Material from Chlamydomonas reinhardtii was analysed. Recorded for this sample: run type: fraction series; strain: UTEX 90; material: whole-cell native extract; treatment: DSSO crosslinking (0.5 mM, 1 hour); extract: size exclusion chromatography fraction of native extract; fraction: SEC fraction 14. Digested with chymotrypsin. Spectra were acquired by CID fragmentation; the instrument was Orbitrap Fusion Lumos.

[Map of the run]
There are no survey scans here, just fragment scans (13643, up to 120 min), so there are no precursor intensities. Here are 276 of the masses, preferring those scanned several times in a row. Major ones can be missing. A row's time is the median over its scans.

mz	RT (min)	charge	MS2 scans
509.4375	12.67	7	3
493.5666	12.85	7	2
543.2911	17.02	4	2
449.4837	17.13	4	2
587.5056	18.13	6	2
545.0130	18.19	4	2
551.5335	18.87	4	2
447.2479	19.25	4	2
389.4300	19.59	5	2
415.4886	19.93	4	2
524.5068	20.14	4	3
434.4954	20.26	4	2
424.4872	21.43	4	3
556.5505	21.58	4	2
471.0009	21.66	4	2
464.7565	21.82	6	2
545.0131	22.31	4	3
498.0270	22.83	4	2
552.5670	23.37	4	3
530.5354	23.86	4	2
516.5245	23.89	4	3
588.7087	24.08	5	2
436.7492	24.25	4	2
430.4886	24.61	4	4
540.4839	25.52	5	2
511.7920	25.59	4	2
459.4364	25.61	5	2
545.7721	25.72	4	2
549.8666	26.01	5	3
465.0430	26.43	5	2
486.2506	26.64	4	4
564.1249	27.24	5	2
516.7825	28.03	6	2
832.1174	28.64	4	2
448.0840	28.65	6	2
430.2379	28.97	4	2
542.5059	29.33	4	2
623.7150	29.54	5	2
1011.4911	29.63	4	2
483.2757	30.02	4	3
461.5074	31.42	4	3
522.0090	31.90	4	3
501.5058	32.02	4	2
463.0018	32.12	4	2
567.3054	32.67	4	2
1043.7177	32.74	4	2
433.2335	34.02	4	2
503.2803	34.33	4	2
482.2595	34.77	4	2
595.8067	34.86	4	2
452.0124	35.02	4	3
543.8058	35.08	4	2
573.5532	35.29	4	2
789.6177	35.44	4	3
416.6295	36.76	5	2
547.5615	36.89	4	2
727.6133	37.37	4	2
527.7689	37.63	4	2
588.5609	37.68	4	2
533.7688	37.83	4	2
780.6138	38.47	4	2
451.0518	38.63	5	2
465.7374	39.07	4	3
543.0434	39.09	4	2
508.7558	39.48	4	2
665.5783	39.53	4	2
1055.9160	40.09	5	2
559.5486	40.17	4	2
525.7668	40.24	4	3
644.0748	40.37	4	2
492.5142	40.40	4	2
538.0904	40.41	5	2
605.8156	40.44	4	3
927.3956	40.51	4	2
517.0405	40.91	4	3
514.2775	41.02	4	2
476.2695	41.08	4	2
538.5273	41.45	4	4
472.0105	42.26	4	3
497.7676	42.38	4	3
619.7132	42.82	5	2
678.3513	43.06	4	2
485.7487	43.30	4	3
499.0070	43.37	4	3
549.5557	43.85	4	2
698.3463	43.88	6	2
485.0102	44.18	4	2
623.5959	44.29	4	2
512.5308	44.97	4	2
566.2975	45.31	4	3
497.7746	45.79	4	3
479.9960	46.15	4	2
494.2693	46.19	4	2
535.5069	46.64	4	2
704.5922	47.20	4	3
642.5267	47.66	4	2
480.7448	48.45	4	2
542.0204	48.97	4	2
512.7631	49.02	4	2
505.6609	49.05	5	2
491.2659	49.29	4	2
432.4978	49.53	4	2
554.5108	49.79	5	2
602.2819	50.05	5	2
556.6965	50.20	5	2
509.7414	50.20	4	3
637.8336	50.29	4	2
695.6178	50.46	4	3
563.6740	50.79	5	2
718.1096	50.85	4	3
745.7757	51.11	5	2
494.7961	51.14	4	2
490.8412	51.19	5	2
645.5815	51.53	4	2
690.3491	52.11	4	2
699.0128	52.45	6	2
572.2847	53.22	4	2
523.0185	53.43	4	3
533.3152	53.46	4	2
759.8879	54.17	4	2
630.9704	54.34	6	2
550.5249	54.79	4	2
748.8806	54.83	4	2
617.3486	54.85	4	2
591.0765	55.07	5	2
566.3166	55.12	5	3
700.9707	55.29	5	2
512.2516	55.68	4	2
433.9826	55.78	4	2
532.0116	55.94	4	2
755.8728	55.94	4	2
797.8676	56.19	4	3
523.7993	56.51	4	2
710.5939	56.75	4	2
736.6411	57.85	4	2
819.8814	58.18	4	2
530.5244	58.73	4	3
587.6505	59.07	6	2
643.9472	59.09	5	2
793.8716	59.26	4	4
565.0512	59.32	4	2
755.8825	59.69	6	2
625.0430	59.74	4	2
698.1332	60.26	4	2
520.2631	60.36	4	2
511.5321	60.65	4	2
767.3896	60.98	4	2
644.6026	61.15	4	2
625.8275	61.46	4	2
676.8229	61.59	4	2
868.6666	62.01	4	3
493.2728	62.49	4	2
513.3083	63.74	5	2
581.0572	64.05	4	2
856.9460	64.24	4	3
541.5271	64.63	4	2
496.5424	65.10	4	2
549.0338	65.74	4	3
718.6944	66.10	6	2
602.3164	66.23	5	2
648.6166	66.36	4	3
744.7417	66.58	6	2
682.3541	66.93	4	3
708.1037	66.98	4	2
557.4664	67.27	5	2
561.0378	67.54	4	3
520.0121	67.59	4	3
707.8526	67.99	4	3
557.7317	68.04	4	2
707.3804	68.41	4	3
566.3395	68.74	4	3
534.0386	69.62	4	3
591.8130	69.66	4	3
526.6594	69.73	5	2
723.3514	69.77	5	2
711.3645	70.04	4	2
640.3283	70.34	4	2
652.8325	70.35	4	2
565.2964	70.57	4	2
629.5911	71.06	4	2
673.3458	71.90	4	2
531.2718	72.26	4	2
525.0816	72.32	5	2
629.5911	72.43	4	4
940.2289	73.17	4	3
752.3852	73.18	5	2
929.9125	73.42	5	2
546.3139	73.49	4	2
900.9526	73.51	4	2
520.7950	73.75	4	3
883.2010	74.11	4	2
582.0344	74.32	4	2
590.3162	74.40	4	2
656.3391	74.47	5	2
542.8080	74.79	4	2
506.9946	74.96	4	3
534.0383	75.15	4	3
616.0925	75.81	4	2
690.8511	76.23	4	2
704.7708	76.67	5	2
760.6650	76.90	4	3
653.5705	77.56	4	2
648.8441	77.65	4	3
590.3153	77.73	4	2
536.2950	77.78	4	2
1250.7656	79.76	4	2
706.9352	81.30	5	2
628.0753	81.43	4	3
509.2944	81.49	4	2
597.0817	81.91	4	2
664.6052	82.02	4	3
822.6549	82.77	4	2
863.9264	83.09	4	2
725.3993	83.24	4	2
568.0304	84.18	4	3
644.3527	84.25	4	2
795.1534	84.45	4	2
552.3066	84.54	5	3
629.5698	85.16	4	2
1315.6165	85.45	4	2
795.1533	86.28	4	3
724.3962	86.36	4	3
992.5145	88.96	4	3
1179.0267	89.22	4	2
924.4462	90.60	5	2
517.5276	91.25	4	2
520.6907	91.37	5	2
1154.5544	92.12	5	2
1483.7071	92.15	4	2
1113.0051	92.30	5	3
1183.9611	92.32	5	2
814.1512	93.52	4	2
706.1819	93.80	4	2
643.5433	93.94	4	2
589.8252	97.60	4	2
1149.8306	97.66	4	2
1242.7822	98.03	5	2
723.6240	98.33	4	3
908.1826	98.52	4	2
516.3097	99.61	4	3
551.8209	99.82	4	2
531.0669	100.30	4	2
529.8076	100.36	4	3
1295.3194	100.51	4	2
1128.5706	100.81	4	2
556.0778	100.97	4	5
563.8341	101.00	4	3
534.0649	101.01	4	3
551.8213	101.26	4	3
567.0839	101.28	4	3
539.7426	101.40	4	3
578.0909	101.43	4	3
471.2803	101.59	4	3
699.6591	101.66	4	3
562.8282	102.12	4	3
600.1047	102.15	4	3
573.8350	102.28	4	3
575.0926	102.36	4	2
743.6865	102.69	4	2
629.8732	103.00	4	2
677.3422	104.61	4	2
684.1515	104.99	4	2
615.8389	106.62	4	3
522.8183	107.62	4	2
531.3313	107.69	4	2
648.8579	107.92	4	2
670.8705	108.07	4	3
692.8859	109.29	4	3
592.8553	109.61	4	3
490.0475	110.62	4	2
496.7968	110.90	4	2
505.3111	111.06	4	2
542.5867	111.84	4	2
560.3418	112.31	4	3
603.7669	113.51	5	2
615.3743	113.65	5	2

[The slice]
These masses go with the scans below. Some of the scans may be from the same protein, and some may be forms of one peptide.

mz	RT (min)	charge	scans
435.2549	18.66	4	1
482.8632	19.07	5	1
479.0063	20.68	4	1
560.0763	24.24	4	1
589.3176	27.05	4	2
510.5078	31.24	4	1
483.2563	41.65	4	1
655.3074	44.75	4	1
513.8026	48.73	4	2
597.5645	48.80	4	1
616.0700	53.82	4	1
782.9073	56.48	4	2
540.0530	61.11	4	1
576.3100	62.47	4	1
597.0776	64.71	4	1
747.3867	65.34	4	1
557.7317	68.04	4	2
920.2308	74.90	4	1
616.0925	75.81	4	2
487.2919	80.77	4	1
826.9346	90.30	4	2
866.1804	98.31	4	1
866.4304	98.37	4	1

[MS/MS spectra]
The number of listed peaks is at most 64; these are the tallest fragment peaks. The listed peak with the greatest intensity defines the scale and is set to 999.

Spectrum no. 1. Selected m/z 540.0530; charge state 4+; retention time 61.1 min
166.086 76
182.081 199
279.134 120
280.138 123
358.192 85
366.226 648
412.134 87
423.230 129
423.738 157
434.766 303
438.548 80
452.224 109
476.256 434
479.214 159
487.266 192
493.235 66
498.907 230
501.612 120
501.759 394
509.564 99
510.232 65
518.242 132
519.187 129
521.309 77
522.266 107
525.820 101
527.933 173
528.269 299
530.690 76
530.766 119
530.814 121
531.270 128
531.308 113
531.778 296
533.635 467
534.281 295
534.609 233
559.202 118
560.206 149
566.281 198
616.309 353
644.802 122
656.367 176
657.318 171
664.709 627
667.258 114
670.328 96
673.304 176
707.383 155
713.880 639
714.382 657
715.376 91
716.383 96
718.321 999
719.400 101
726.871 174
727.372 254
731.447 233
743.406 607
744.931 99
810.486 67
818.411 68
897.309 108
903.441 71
Identified fragments: y1 +F 166.086, y5 521.309, y7 +PL 731.447, y7^2+ 366.226, y8^2+ +D 423.738, b8^2+ 434.766, b13^2+ 656.367, b14^2+ +D 713.880, b14^3+ 476.256, b20^3+ 664.709, b14^2+ M+1 714.382
What it could be:
1. NLVLKKDGGEASVDPLKAGVF: 90%

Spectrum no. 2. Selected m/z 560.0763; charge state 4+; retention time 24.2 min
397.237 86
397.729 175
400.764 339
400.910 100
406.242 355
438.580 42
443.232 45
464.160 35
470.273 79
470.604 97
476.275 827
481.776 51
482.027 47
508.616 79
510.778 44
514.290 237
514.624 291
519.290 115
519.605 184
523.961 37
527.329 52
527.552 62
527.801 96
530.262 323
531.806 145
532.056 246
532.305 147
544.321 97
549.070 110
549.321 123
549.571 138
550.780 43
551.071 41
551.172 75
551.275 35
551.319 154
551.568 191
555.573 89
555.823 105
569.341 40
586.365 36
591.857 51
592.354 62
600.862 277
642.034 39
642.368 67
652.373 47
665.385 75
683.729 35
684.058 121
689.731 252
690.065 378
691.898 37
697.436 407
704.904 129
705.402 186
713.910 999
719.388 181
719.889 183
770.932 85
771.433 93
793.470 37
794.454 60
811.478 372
Identified fragments: y6^2+ 400.764, y9^2+ +TGE 544.321, y10^2+ +L 600.862, y10^3+ 400.910, y11^2+ +E 665.385, y12^2+ +P 713.910, y12^3+ 476.275, y13^2+ +N 770.932, y13^3+ 514.290, y17^3+ 689.731, b5 569.341, b6 +K 697.436, b7 +N 811.478, b7^2+ 406.242, b9^2+ +PE 519.290, b13^2+ 719.388, y10-H2O^2+ 591.857, y10-NH3^2+ 592.354, y12-H2O^2+ 704.904, y12-NH3^2+ 705.402, b7-H2O 793.470, b7-NH3 794.454, b7-H2O^2+ 397.237, b7-NH3^2+ 397.729, b9-NH3^2+ 510.778, precursor-H2O^4+ 555.573, precursor-NH3^4+ 555.823, int LREK 527.329, y13^3+ M+1 514.624, y17^3+ M+1 690.065, b13^2+ M+1 719.889, y13^2+ M+1 771.433
What it could be:
1. GILREKNPELTGERRRTVL: 90%

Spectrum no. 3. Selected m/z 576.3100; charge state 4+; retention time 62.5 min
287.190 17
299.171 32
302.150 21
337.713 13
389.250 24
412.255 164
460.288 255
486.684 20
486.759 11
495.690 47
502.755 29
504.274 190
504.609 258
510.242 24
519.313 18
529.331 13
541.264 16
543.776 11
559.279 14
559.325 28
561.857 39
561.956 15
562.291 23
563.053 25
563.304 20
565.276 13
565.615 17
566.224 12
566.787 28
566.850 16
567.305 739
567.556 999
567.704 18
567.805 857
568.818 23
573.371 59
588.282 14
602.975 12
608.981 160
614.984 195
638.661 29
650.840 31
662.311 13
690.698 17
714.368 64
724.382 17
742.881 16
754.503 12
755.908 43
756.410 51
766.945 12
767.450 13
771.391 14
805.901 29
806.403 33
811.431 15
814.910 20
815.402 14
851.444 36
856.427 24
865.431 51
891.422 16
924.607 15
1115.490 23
Identified fragments: y3 +RTL 389.250, y4 +A 460.288, y5 +I 573.371, y5^2+ 287.190, y6^2+ +T 337.713, b11^2+ 650.840, b13^2+ +PS 742.881, b14^2+ +G 771.391, b15^2+ +S 814.910, b16^2+ +T 865.431, b17^3+ +I 614.984, b18^3+ +A 638.661, b19^3+ +R 690.698, b20^3+ +T 724.382, b15-H2O^2+ 805.901, b16-H2O^2+ 856.427, b15-H2O^2+ M+1 806.403
What it could be:
1. KDNC(+57.02)DSVIRVIPSGSTIARTL: 90%

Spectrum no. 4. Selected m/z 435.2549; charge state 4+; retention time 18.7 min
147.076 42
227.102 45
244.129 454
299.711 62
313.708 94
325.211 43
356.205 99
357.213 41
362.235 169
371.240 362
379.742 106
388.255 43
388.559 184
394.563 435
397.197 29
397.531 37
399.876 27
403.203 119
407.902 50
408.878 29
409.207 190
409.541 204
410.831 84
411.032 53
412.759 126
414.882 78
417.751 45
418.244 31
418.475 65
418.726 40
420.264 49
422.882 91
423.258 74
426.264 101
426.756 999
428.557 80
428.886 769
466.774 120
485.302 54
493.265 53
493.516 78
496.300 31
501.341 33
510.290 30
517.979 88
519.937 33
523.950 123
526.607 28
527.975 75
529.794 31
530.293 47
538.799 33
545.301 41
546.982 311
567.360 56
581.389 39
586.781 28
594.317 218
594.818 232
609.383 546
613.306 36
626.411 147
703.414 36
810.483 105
Identified fragments: no ion series assigned
What it could be: unknown

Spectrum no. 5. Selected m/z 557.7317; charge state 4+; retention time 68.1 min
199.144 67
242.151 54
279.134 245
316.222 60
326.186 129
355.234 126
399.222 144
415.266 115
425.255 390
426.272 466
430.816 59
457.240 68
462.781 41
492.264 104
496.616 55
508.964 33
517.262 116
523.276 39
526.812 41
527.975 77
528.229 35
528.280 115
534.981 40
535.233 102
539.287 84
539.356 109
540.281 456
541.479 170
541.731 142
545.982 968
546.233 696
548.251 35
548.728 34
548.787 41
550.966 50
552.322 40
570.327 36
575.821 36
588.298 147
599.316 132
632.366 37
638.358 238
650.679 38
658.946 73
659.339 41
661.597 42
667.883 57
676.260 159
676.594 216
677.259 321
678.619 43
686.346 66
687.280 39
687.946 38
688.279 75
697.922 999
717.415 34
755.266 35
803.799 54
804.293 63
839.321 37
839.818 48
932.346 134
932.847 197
Identified fragments: no ion series assigned
What it could be: no confident match

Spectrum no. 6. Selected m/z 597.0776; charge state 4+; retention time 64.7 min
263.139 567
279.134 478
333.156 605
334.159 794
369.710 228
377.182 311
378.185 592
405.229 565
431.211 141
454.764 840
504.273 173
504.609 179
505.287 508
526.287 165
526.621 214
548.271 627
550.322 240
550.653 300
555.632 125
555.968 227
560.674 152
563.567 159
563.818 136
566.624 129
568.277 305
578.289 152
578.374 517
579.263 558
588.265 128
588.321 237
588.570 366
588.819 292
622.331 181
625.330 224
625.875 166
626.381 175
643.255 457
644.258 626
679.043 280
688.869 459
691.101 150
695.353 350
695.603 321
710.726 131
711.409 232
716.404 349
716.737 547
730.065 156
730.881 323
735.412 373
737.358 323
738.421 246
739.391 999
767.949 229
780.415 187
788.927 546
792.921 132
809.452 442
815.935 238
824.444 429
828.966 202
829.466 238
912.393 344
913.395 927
Identified fragments: y5 622.331, y6 +D 737.358, y10^2+ 568.277, y12^2+ +IK 688.869, y13^2+ +T 739.391, y14^2+ +V 788.927, y14^3+ 526.287, y15^2+ +A 824.444, b6 625.330, b7 +L 738.421, b7^2+ 369.710, b8 +A 809.452, b8^2+ 405.229, b9^2+ +V 454.764, b10^2+ +T 505.287, b12^2+ +IK 625.875, b14^2+ +GN 711.409, b15^2+ +L 767.949, b16^3+ +N 550.322, b20^3+ 716.404, b21^3+ +G 735.412, y13-NH3^2+ 730.881, y14-NH3^2+ 780.415, y15-NH3^2+ 815.935, y14^3+ M+1 526.621, b16^3+ M+1 550.653, b12^2+ M+1 626.381, b20^3+ M+1 716.737
What it could be:
1. NPKGDILAVTIKGNLNDNRLGY: 99%

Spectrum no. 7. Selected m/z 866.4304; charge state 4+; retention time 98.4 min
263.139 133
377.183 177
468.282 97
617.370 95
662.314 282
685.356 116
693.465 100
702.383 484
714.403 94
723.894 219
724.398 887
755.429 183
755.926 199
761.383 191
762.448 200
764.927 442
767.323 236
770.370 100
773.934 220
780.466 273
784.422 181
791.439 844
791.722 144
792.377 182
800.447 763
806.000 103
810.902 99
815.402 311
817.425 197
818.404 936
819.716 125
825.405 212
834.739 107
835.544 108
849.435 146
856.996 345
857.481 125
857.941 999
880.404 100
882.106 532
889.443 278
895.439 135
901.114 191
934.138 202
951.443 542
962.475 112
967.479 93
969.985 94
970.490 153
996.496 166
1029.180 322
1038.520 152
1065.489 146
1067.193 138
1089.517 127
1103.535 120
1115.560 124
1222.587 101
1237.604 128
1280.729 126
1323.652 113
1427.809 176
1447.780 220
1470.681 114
Identified fragments: y2 +PF 263.139, y3 +N 377.183, y6 +DAV 662.314, y7 +V 761.383, y8 +G 818.404, y9 +A 889.443, y11 +DV 1103.535, b5 468.282, b8 +SSL 755.429, b25^2+ 1237.604, y10-H2O 970.490
What it could be:
1. SLPAVSSLPAATAAADC(+57.02)NAAVRYTDVAGVDAVNPF picked at isotope +1: 90%

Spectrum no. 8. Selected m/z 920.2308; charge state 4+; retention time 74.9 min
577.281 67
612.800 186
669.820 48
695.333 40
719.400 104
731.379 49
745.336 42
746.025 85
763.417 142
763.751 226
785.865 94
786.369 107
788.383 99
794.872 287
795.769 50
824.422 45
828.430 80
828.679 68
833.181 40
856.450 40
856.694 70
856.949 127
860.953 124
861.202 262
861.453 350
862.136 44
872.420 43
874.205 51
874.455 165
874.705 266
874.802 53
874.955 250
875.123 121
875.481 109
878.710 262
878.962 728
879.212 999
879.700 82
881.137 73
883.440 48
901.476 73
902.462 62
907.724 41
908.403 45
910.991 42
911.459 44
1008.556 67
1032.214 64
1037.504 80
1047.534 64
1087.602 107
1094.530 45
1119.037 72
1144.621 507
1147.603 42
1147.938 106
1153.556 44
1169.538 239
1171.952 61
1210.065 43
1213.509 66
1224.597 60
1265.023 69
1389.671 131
Identified fragments: y10 1037.504, y11 +G 1094.530, y14 +PPT 1389.671, b21^2+ 1008.556, b23^2+ +SA 1087.602, b24^2+ +N 1144.621, b24^3+ 763.417, b25^3+ +P 795.769, b36^3+ 1147.603, b24^3+ M+1 763.751, b36^3+ M+1 1147.938
What it could be:
1. AVSATGLKPLDASPRPVGLGQSANPPTGPPSTASM(+15.99)IAF picked at isotope +1: 60%

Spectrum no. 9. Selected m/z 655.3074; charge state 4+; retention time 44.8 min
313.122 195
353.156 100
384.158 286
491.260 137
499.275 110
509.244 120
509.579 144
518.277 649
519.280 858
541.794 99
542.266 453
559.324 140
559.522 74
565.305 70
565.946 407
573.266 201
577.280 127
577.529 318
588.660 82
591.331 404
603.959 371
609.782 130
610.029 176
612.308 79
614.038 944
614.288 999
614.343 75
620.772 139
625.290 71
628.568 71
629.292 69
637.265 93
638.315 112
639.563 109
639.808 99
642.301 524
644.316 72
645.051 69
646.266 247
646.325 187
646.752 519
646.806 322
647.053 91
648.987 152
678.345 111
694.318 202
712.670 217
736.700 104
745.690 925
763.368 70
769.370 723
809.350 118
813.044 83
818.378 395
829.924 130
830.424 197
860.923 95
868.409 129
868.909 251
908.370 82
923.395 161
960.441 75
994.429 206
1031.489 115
Identified fragments: y2 +M(+15.99)F 313.122, y3 +A 384.158, y6 +PNV 694.318, y7 +D 809.350, y8 +N 923.395, y9 +A 994.429, b13^2+ 763.368, b13^3+ 509.244, b14^3+ +V 542.266, b15^3+ +A 565.946, b16^3+ +N 603.959, b17^3+ +D 642.301, b19^3+ +PN 712.670, b20^3+ +V 745.690, b21^3+ +A 769.370, b22^3+ +M(+15.99) 818.378, b13^3+ M+1 509.579
What it could be:
1. RRTM(+15.99)EDAHVAEVNVANDPNVAM(+15.99)F: 90%

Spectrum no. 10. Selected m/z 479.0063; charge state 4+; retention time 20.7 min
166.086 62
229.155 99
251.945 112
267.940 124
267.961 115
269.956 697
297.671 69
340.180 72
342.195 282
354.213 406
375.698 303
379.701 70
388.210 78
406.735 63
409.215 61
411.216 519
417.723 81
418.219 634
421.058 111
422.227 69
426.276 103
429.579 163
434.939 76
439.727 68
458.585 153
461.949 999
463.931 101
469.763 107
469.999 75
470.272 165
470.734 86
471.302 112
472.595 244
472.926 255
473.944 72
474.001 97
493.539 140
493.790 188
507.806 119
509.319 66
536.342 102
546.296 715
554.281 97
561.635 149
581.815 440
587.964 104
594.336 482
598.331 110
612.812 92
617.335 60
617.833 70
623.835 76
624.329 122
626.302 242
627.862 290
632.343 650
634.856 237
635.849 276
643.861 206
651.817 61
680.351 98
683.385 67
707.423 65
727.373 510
Identified fragments: no ion series assigned
What it could be: none found

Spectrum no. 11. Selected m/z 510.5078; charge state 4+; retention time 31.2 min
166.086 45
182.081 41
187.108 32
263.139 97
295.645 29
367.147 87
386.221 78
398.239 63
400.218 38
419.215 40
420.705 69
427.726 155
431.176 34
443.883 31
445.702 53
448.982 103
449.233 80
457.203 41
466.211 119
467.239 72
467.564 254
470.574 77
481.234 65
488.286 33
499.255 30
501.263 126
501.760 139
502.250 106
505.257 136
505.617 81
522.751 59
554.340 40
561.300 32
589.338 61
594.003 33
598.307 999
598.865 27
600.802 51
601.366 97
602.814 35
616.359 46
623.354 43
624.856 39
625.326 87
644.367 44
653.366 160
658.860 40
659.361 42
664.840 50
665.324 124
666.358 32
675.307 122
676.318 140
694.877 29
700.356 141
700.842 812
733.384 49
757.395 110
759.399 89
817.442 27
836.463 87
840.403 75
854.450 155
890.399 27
Identified fragments: y1 +F 166.086, y11^2+ 589.338, y12^2+ +A 624.856, y13^2+ +G 653.366, y14^2+ +C(+57.02) 733.384, b5^2+ 367.147, b7^2+ +GA 431.176, y13-H2O^2+ 644.367
What it could be:
1. RC(+57.02)QQC(+57.02)GASRTVQAIKAGF picked at isotope +1: 90%

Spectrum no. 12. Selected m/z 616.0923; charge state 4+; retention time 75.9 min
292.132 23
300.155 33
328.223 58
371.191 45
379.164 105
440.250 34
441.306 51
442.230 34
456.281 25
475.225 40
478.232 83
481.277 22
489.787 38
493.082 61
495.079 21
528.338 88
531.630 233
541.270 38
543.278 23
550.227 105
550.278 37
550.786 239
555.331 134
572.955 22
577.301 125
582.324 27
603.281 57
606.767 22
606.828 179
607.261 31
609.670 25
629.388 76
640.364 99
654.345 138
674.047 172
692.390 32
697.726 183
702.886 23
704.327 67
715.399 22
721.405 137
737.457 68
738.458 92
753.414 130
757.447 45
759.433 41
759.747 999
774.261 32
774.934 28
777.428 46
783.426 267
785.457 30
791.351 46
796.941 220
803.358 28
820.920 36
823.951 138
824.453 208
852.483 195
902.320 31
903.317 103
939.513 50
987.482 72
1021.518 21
Identified fragments: y14^2+ 774.934, y18^3+ 640.364, y19^3+ +T 674.047, y20^3+ +A 697.726, y21^3+ +A 721.405, y22^3+ +D 759.747, y23^3+ +A 783.426, b3 +IAD 300.155, b4 +A 371.191, b5 +A 442.230, b6 +T 543.278
What it could be:
1. IADAATGTLVEIMPKSGGKLRSVF: 90%

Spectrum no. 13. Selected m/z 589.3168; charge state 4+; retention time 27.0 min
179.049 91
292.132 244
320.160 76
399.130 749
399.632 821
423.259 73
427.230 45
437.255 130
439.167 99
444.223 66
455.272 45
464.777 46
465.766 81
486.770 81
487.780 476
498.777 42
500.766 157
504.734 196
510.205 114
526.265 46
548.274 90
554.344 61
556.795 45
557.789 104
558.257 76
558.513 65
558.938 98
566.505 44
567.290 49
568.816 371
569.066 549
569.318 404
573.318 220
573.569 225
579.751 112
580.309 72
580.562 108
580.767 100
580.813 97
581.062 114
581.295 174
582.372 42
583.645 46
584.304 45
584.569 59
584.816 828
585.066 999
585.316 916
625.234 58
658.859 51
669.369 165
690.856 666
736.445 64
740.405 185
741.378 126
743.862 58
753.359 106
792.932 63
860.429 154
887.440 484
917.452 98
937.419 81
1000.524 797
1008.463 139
Identified fragments: y12^2+ 690.856, y13^2+ +T 741.378, b5 582.372, b7 +PG 736.445, b8^2+ +H 437.255, b9^2+ +T 487.780, y12-CH4SO^2+ 658.859, b13-H2O^2+ 669.369, precursor-CH4SO^4+ 573.318, precursor-H2O^4+ 584.816, precursor-NH3^4+ 585.066, precursor-CH4SO^4+ M+1 573.569, precursor-NH3^4+ M+1 585.316
What it could be:
1. NVRVLPGHTPGQVVEHM(+15.99)QRAL: 60%

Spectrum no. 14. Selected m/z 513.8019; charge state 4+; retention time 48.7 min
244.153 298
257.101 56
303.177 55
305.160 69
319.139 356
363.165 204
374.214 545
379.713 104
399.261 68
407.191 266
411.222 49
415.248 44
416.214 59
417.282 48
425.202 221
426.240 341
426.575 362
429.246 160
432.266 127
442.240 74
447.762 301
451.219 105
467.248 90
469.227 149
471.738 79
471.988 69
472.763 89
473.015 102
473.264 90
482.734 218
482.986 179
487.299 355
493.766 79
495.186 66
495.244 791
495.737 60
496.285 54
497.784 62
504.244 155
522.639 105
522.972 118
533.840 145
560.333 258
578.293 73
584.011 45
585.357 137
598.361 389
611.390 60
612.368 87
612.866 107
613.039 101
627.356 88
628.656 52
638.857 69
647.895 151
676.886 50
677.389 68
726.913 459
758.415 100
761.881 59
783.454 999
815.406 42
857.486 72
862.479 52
Identified fragments: y2 +RQ 303.177, y3 +A 374.214, y4 +I 487.299, y4^2+ 244.153, y10^2+ 533.840, y11^2+ +E 598.361, y12^2+ +V 647.895, y12^3+ 432.266, y17^3+ 613.039, b7 758.415, b7^2+ 379.713, b8 +V 857.486, b8^2+ 429.246, b9^2+ +E 493.766, b14^2+ 726.913, b15^2+ +I 783.454, b15^3+ 522.639, b16^3+ +I 560.333, b17^3+ +A 584.011, b15^3+ M+1 522.972
What it could be:
1. TNVRSSLVEIKAPGIIARQ: 90%

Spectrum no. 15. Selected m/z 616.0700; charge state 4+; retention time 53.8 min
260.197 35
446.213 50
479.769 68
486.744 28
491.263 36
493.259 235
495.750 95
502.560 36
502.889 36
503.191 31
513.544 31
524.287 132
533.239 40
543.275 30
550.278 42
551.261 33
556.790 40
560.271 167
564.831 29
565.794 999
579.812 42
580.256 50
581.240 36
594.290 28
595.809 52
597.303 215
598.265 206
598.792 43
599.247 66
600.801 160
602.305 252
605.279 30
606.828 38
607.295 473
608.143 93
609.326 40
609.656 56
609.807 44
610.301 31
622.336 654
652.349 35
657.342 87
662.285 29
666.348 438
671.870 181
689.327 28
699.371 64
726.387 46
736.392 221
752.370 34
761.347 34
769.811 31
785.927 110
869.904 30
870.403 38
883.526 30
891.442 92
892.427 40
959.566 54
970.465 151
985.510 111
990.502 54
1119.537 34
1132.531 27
Identified fragments: y9^2+ 479.769, y11^2+ +N(+0.98)G 565.794, y12^2+ +L 622.336, y13^2+ +V 671.870, y14^2+ +E 736.392, y14^3+ 491.263, y15^2+ +V 785.927, y15^3+ 524.287, b8^2+ 446.213, b9 +V 990.502, b9^2+ 495.750, b10 +E 1119.537, b10^2+ 560.271, b11^2+ +V 609.807, b12^2+ +L 666.348, b14^2+ +N(+0.98)G 752.370, y11-H2O^2+ 556.790, b9-H2O^2+ 486.744, b10-H2O^2+ 551.261, b11-H2O^2+ 600.801, b12-H2O^2+ 657.342
What it could be:
1. TKATC(+57.02)DTIVEVLN(+0.98)GGDATKPRTL: 85%

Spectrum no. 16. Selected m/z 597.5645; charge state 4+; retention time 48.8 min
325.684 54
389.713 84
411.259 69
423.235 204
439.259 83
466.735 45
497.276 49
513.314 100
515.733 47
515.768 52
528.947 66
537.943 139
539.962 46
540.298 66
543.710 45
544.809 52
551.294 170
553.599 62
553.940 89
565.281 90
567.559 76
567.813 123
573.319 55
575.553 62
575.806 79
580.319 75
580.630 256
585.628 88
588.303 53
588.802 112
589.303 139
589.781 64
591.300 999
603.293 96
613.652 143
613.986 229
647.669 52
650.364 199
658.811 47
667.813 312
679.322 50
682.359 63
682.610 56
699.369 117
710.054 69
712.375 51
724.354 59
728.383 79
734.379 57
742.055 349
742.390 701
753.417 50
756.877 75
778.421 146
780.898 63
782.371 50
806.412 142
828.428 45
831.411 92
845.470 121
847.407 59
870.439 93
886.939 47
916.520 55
Identified fragments: y4 513.314, y9^2+ 466.735, y22^3+ 734.379, y23^4+ +V 575.806, b15^2+ 728.383
What it could be:
1. SVSPRSGSVVVVDVSGGSM(+15.99)APRQL: 60%

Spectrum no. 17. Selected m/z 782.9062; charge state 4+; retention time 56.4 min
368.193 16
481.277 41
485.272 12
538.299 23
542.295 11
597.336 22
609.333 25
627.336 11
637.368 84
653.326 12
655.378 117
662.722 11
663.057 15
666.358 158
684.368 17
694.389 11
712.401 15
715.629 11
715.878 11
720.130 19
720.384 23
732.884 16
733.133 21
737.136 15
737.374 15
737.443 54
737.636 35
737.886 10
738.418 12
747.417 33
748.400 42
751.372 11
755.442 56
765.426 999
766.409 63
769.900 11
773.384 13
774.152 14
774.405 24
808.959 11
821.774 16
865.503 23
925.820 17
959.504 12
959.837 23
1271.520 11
Identified fragments: y13 1271.520, b17^2+ 808.959, b18^2+ +I 865.503, b21^3+ +KAG 662.722, b26^3+ 821.774, b29^3+ +PSQ 925.820, b30^3+ +T 959.504, b21^3+ M+1 663.057, b30^3+ M+1 959.837
What it could be:
1. KVGAPARVGAVAPEDVVIKAGGTGM(+15.99)DPSQTSF: 60%

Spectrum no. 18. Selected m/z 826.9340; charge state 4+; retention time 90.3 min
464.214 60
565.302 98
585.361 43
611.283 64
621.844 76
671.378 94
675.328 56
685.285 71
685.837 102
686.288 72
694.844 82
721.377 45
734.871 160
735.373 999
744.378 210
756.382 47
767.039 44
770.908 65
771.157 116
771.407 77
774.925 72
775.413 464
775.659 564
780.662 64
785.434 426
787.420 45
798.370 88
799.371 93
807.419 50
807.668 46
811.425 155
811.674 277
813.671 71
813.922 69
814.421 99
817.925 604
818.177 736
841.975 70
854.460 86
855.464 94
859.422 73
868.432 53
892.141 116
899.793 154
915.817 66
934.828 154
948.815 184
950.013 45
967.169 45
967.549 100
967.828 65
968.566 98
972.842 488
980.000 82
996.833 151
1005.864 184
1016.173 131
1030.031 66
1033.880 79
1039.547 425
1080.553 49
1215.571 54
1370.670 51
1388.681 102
Identified fragments: y11^2+ 565.302, y12^2+ +L 621.844, y13^2+ +V 671.378, y15^2+ +VE 785.434, y16^2+ +I 841.975, y18^2+ +DT 950.013, y19^2+ +C(+57.02) 1030.031, y20^2+ +T 1080.553, y21^3+ +A 744.378, y25^3+ 892.141, y26^3+ +A 915.817, y27^3+ +G 934.828, y29^3+ +VN 1005.864, y30^3+ +T 1039.547, b17^2+ 868.432, b14-H2O 1388.681, b14-H2O^2+ 694.844, b17-H2O^2+ 859.422
What it could be:
1. TSTVNGATLTKATC(+57.02)DTIVEVLNGGDATKPRTL: 90%

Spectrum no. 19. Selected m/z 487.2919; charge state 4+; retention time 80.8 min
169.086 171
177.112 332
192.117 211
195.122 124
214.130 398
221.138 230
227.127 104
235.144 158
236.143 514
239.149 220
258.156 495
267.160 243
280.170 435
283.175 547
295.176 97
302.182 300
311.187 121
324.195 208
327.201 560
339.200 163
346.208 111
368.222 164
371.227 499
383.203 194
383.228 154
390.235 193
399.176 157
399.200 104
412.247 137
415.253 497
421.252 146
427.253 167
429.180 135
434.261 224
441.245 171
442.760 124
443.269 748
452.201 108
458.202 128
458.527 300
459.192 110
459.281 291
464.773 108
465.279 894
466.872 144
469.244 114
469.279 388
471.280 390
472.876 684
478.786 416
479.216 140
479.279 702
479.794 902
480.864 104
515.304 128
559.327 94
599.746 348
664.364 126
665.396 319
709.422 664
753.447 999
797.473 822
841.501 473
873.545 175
Identified fragments: y4 465.279, y9^2+ 515.304, b4 383.228, b17^2+ 841.501, b6-H2O 559.327
What it could be:
1. LTPAPPAGVLRTPLPVTVF: 60%

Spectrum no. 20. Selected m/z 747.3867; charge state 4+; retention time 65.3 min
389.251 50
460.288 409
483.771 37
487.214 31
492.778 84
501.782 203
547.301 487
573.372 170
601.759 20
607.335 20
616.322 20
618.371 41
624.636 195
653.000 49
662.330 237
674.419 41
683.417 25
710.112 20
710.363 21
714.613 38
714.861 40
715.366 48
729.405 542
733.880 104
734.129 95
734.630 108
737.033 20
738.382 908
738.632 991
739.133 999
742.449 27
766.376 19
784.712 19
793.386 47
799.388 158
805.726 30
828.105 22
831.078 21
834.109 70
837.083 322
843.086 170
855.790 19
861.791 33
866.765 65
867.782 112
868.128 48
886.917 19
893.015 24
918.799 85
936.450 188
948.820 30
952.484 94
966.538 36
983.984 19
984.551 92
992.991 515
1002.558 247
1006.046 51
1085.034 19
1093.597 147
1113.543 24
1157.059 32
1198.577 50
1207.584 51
Relative to scan 3, this peptide measures about 684.31 Da heavier. The peaks in common include scan 3's y3, y4 and y5. Shifted by that mass, divided by the ion's charge: that scan's b11^2+ to 992.991 (b19^2+ here), b13^2+ to 1085.034 (b21^2+ here), b14^2+ to 1113.543 (b22^2+ here), b15^2+ to 1157.059 (b23^2+ here), b16^2+ to 1207.584 (b24^2+ here).
Identified fragments: y3 +RTL 389.251, y4 +A 460.288, y5 +I 573.372, y6 +T 674.419, y10 1002.558, y10^2+ 501.782, y14^2+ 742.449, y17^2+ +DSV 893.015, y23^3+ 834.109, y27^3+ 948.820, b6 487.214, b12^2+ 601.759, b17^2+ 886.917, b18^2+ +V 936.450, b18^3+ 624.636, b19^2+ +I 992.991, b19^3+ 662.330, b21^2+ +PS 1085.034, b22^2+ +G 1113.543, b23^2+ +S 1157.059, b24^2+ +T 1207.584, b25^3+ +I 843.086, b26^3+ +A 866.765, b27^3+ +R 918.799, b28^3+ +T 952.484, y10-H2O 984.551, y10-H2O^2+ 492.778, b19-H2O^2+ 983.984, b24-H2O^2+ 1198.577
What it could be:
1. AADGATPTKDNC(+57.02)DSVIRVIPSGSTIARTL: 99%

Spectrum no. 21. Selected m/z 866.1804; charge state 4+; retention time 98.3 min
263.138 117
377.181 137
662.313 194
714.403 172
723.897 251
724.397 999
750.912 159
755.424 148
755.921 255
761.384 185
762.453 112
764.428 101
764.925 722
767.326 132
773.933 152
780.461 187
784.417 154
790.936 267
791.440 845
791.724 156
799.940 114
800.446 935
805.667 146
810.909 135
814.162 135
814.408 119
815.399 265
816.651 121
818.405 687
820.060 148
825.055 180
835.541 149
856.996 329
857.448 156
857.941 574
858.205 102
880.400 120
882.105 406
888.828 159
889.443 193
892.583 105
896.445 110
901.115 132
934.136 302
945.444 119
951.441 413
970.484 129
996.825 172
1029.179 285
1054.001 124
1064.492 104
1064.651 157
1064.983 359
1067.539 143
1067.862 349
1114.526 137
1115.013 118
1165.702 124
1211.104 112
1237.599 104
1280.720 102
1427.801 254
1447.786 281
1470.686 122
Identified fragments: y2 +PF 263.138, y3 +N 377.181, y6 +DAV 662.313, y7 +V 761.384, y8 +G 818.405, y9 +A 889.443, b8 755.424, b25^2+ 1237.599
What it could be:
1. SLPAVSSLPAATAAADC(+57.02)NAAVRYTDVAGVDAVNPF: 60%

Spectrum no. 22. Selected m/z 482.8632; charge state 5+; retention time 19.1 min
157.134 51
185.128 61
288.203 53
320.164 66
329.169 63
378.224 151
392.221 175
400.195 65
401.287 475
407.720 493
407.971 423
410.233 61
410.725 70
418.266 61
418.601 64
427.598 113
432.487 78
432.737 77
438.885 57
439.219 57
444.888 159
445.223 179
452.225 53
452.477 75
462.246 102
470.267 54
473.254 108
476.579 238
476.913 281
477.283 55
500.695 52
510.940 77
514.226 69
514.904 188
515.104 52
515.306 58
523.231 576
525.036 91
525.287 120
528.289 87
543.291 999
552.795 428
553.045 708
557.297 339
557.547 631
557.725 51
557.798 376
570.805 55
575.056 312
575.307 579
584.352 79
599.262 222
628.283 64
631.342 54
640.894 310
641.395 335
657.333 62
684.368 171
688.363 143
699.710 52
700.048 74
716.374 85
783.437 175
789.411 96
Identified fragments: y13^2+ 716.374, y14^3+ +V 510.940, y15^3+ +P 543.291, y20^3+ 699.710, b2 +LA 185.128, b7 684.368, b8 +V 783.437, b8^2+ 392.221, y5-NH3 557.297, a2 157.134, y20^3+ M+1 700.048
What it could be:
1. LAENAGKVPVGSNPRAM(+15.99)KNAEKL: 90%

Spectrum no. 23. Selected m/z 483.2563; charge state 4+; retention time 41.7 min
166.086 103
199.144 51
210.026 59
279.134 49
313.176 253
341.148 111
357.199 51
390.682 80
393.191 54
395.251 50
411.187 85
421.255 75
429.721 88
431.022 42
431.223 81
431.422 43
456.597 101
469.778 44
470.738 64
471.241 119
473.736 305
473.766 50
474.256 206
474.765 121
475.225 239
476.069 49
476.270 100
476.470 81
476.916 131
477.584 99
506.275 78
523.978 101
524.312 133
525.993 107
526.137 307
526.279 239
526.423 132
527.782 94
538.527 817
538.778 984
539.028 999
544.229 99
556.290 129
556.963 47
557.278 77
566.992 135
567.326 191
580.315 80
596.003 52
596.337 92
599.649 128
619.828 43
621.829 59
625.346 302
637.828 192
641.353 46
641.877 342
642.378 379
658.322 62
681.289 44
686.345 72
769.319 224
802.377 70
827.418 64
Identified fragments: no ion series assigned
What it could be: no peptide assigned

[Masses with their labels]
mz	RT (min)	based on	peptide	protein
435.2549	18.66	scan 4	unassigned	-
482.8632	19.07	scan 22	LAENAGKVPVGSNPRAM(+15.99)KNAEKL	Large ribosomal subunit protein bL28c (A8HWS8)
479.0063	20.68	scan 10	unassigned	-
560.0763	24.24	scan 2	GILREKNPELTGERRRTVL	Eukaryotic translation initiation factor 2 subunit beta (A0A2K3D4U8)
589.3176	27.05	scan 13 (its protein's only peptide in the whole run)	NVRVLPGHTPGQVVEHM(+15.99)QRAL (uncertain)	Peptidase M20 dimerisation domain-containing protein (A8IKB4), if the peptide is right (rests on one peptide)
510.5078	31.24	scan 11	RC(+57.02)QQC(+57.02)GASRTVQAIKAGF picked at isotope +1	Eukaryotic translation initiation factor 2 subunit beta (A0A2K3D4U8)
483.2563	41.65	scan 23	unassigned	-
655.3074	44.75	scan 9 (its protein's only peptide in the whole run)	RRTM(+15.99)EDAHVAEVNVANDPNVAM(+15.99)F	protein-serine/threonine phosphatase (A8J4N7) (rests on one peptide)
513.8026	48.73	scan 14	TNVRSSLVEIKAPGIIARQ	atpA
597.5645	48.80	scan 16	SVSPRSGSVVVVDVSGGSM(+15.99)APRQL (uncertain)	3-carboxymuconate cyclase (A0A2K3DMY6), if the peptide is right
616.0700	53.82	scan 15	TKATC(+57.02)DTIVEVLN(+0.98)GGDATKPRTL	Uncharacterized protein (A0A2K3DCH9)
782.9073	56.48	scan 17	KVGAPARVGAVAPEDVVIKAGGTGM(+15.99)DPSQTSF (uncertain)	60S acidic ribosomal protein P0 (A8J5Z0), if the peptide is right
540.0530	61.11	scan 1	NLVLKKDGGEASVDPLKAGVF	Fibrocystin-L (A0A2K3DKH4)
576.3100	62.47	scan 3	KDNC(+57.02)DSVIRVIPSGSTIARTL	Uncharacterized protein (A0A2K3DCH9)
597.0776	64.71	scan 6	NPKGDILAVTIKGNLNDNRLGY	3-carboxymuconate cyclase (A0A2K3DMY6)
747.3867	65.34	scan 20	AADGATPTKDNC(+57.02)DSVIRVIPSGSTIARTL	Uncharacterized protein (A0A2K3DCH9)
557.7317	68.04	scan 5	unassigned	-
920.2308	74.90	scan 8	AVSATGLKPLDASPRPVGLGQSANPPTGPPSTASM(+15.99)IAF picked at isotope +1 (uncertain)	3-carboxymuconate cyclase (A0A2K3DMY6), if the peptide is right
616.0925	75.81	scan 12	IADAATGTLVEIMPKSGGKLRSVF	3-carboxymuconate cyclase (A0A2K3DMY6)
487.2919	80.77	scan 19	LTPAPPAGVLRTPLPVTVF (uncertain)	Fibrocystin-L (A0A2K3DKH4), if the peptide is right
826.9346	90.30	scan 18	TSTVNGATLTKATC(+57.02)DTIVEVLNGGDATKPRTL	Uncharacterized protein (A0A2K3DCH9)
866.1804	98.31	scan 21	SLPAVSSLPAATAAADC(+57.02)NAAVRYTDVAGVDAVNPF (uncertain)	Uncharacterized protein (A0A2K3DCH9), if the peptide is right
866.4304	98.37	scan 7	SLPAVSSLPAATAAADC(+57.02)NAAVRYTDVAGVDAVNPF picked at isotope +1	Uncharacterized protein (A0A2K3DCH9)

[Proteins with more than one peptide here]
- Scans 2 and 11: 2 peptides of Eukaryotic translation initiation factor 2 subunit beta (CHLRE_12g531550v5, A0A2K3D4U8). These scans cover residues 130-148 and 247-264 of its 276 residues.
- Scans 3, 7, 15, 18 and 20: 5 peptides of Uncharacterized protein (CHLRE_09g392867v5, A0A2K3DCH9). These scans cover residues 1384-1415, 2881-2909 and 3563-3597 of its 4389 residues. Scan 21 may belong here too.
- Scans 6 and 12: 2 peptides of 3-carboxymuconate cyclase (CHLRE_06g265300v5, A0A2K3DMY6). These scans cover residues 207-228 and 339-362 of its 433 residues. Scans 8 and 16 may belong here too.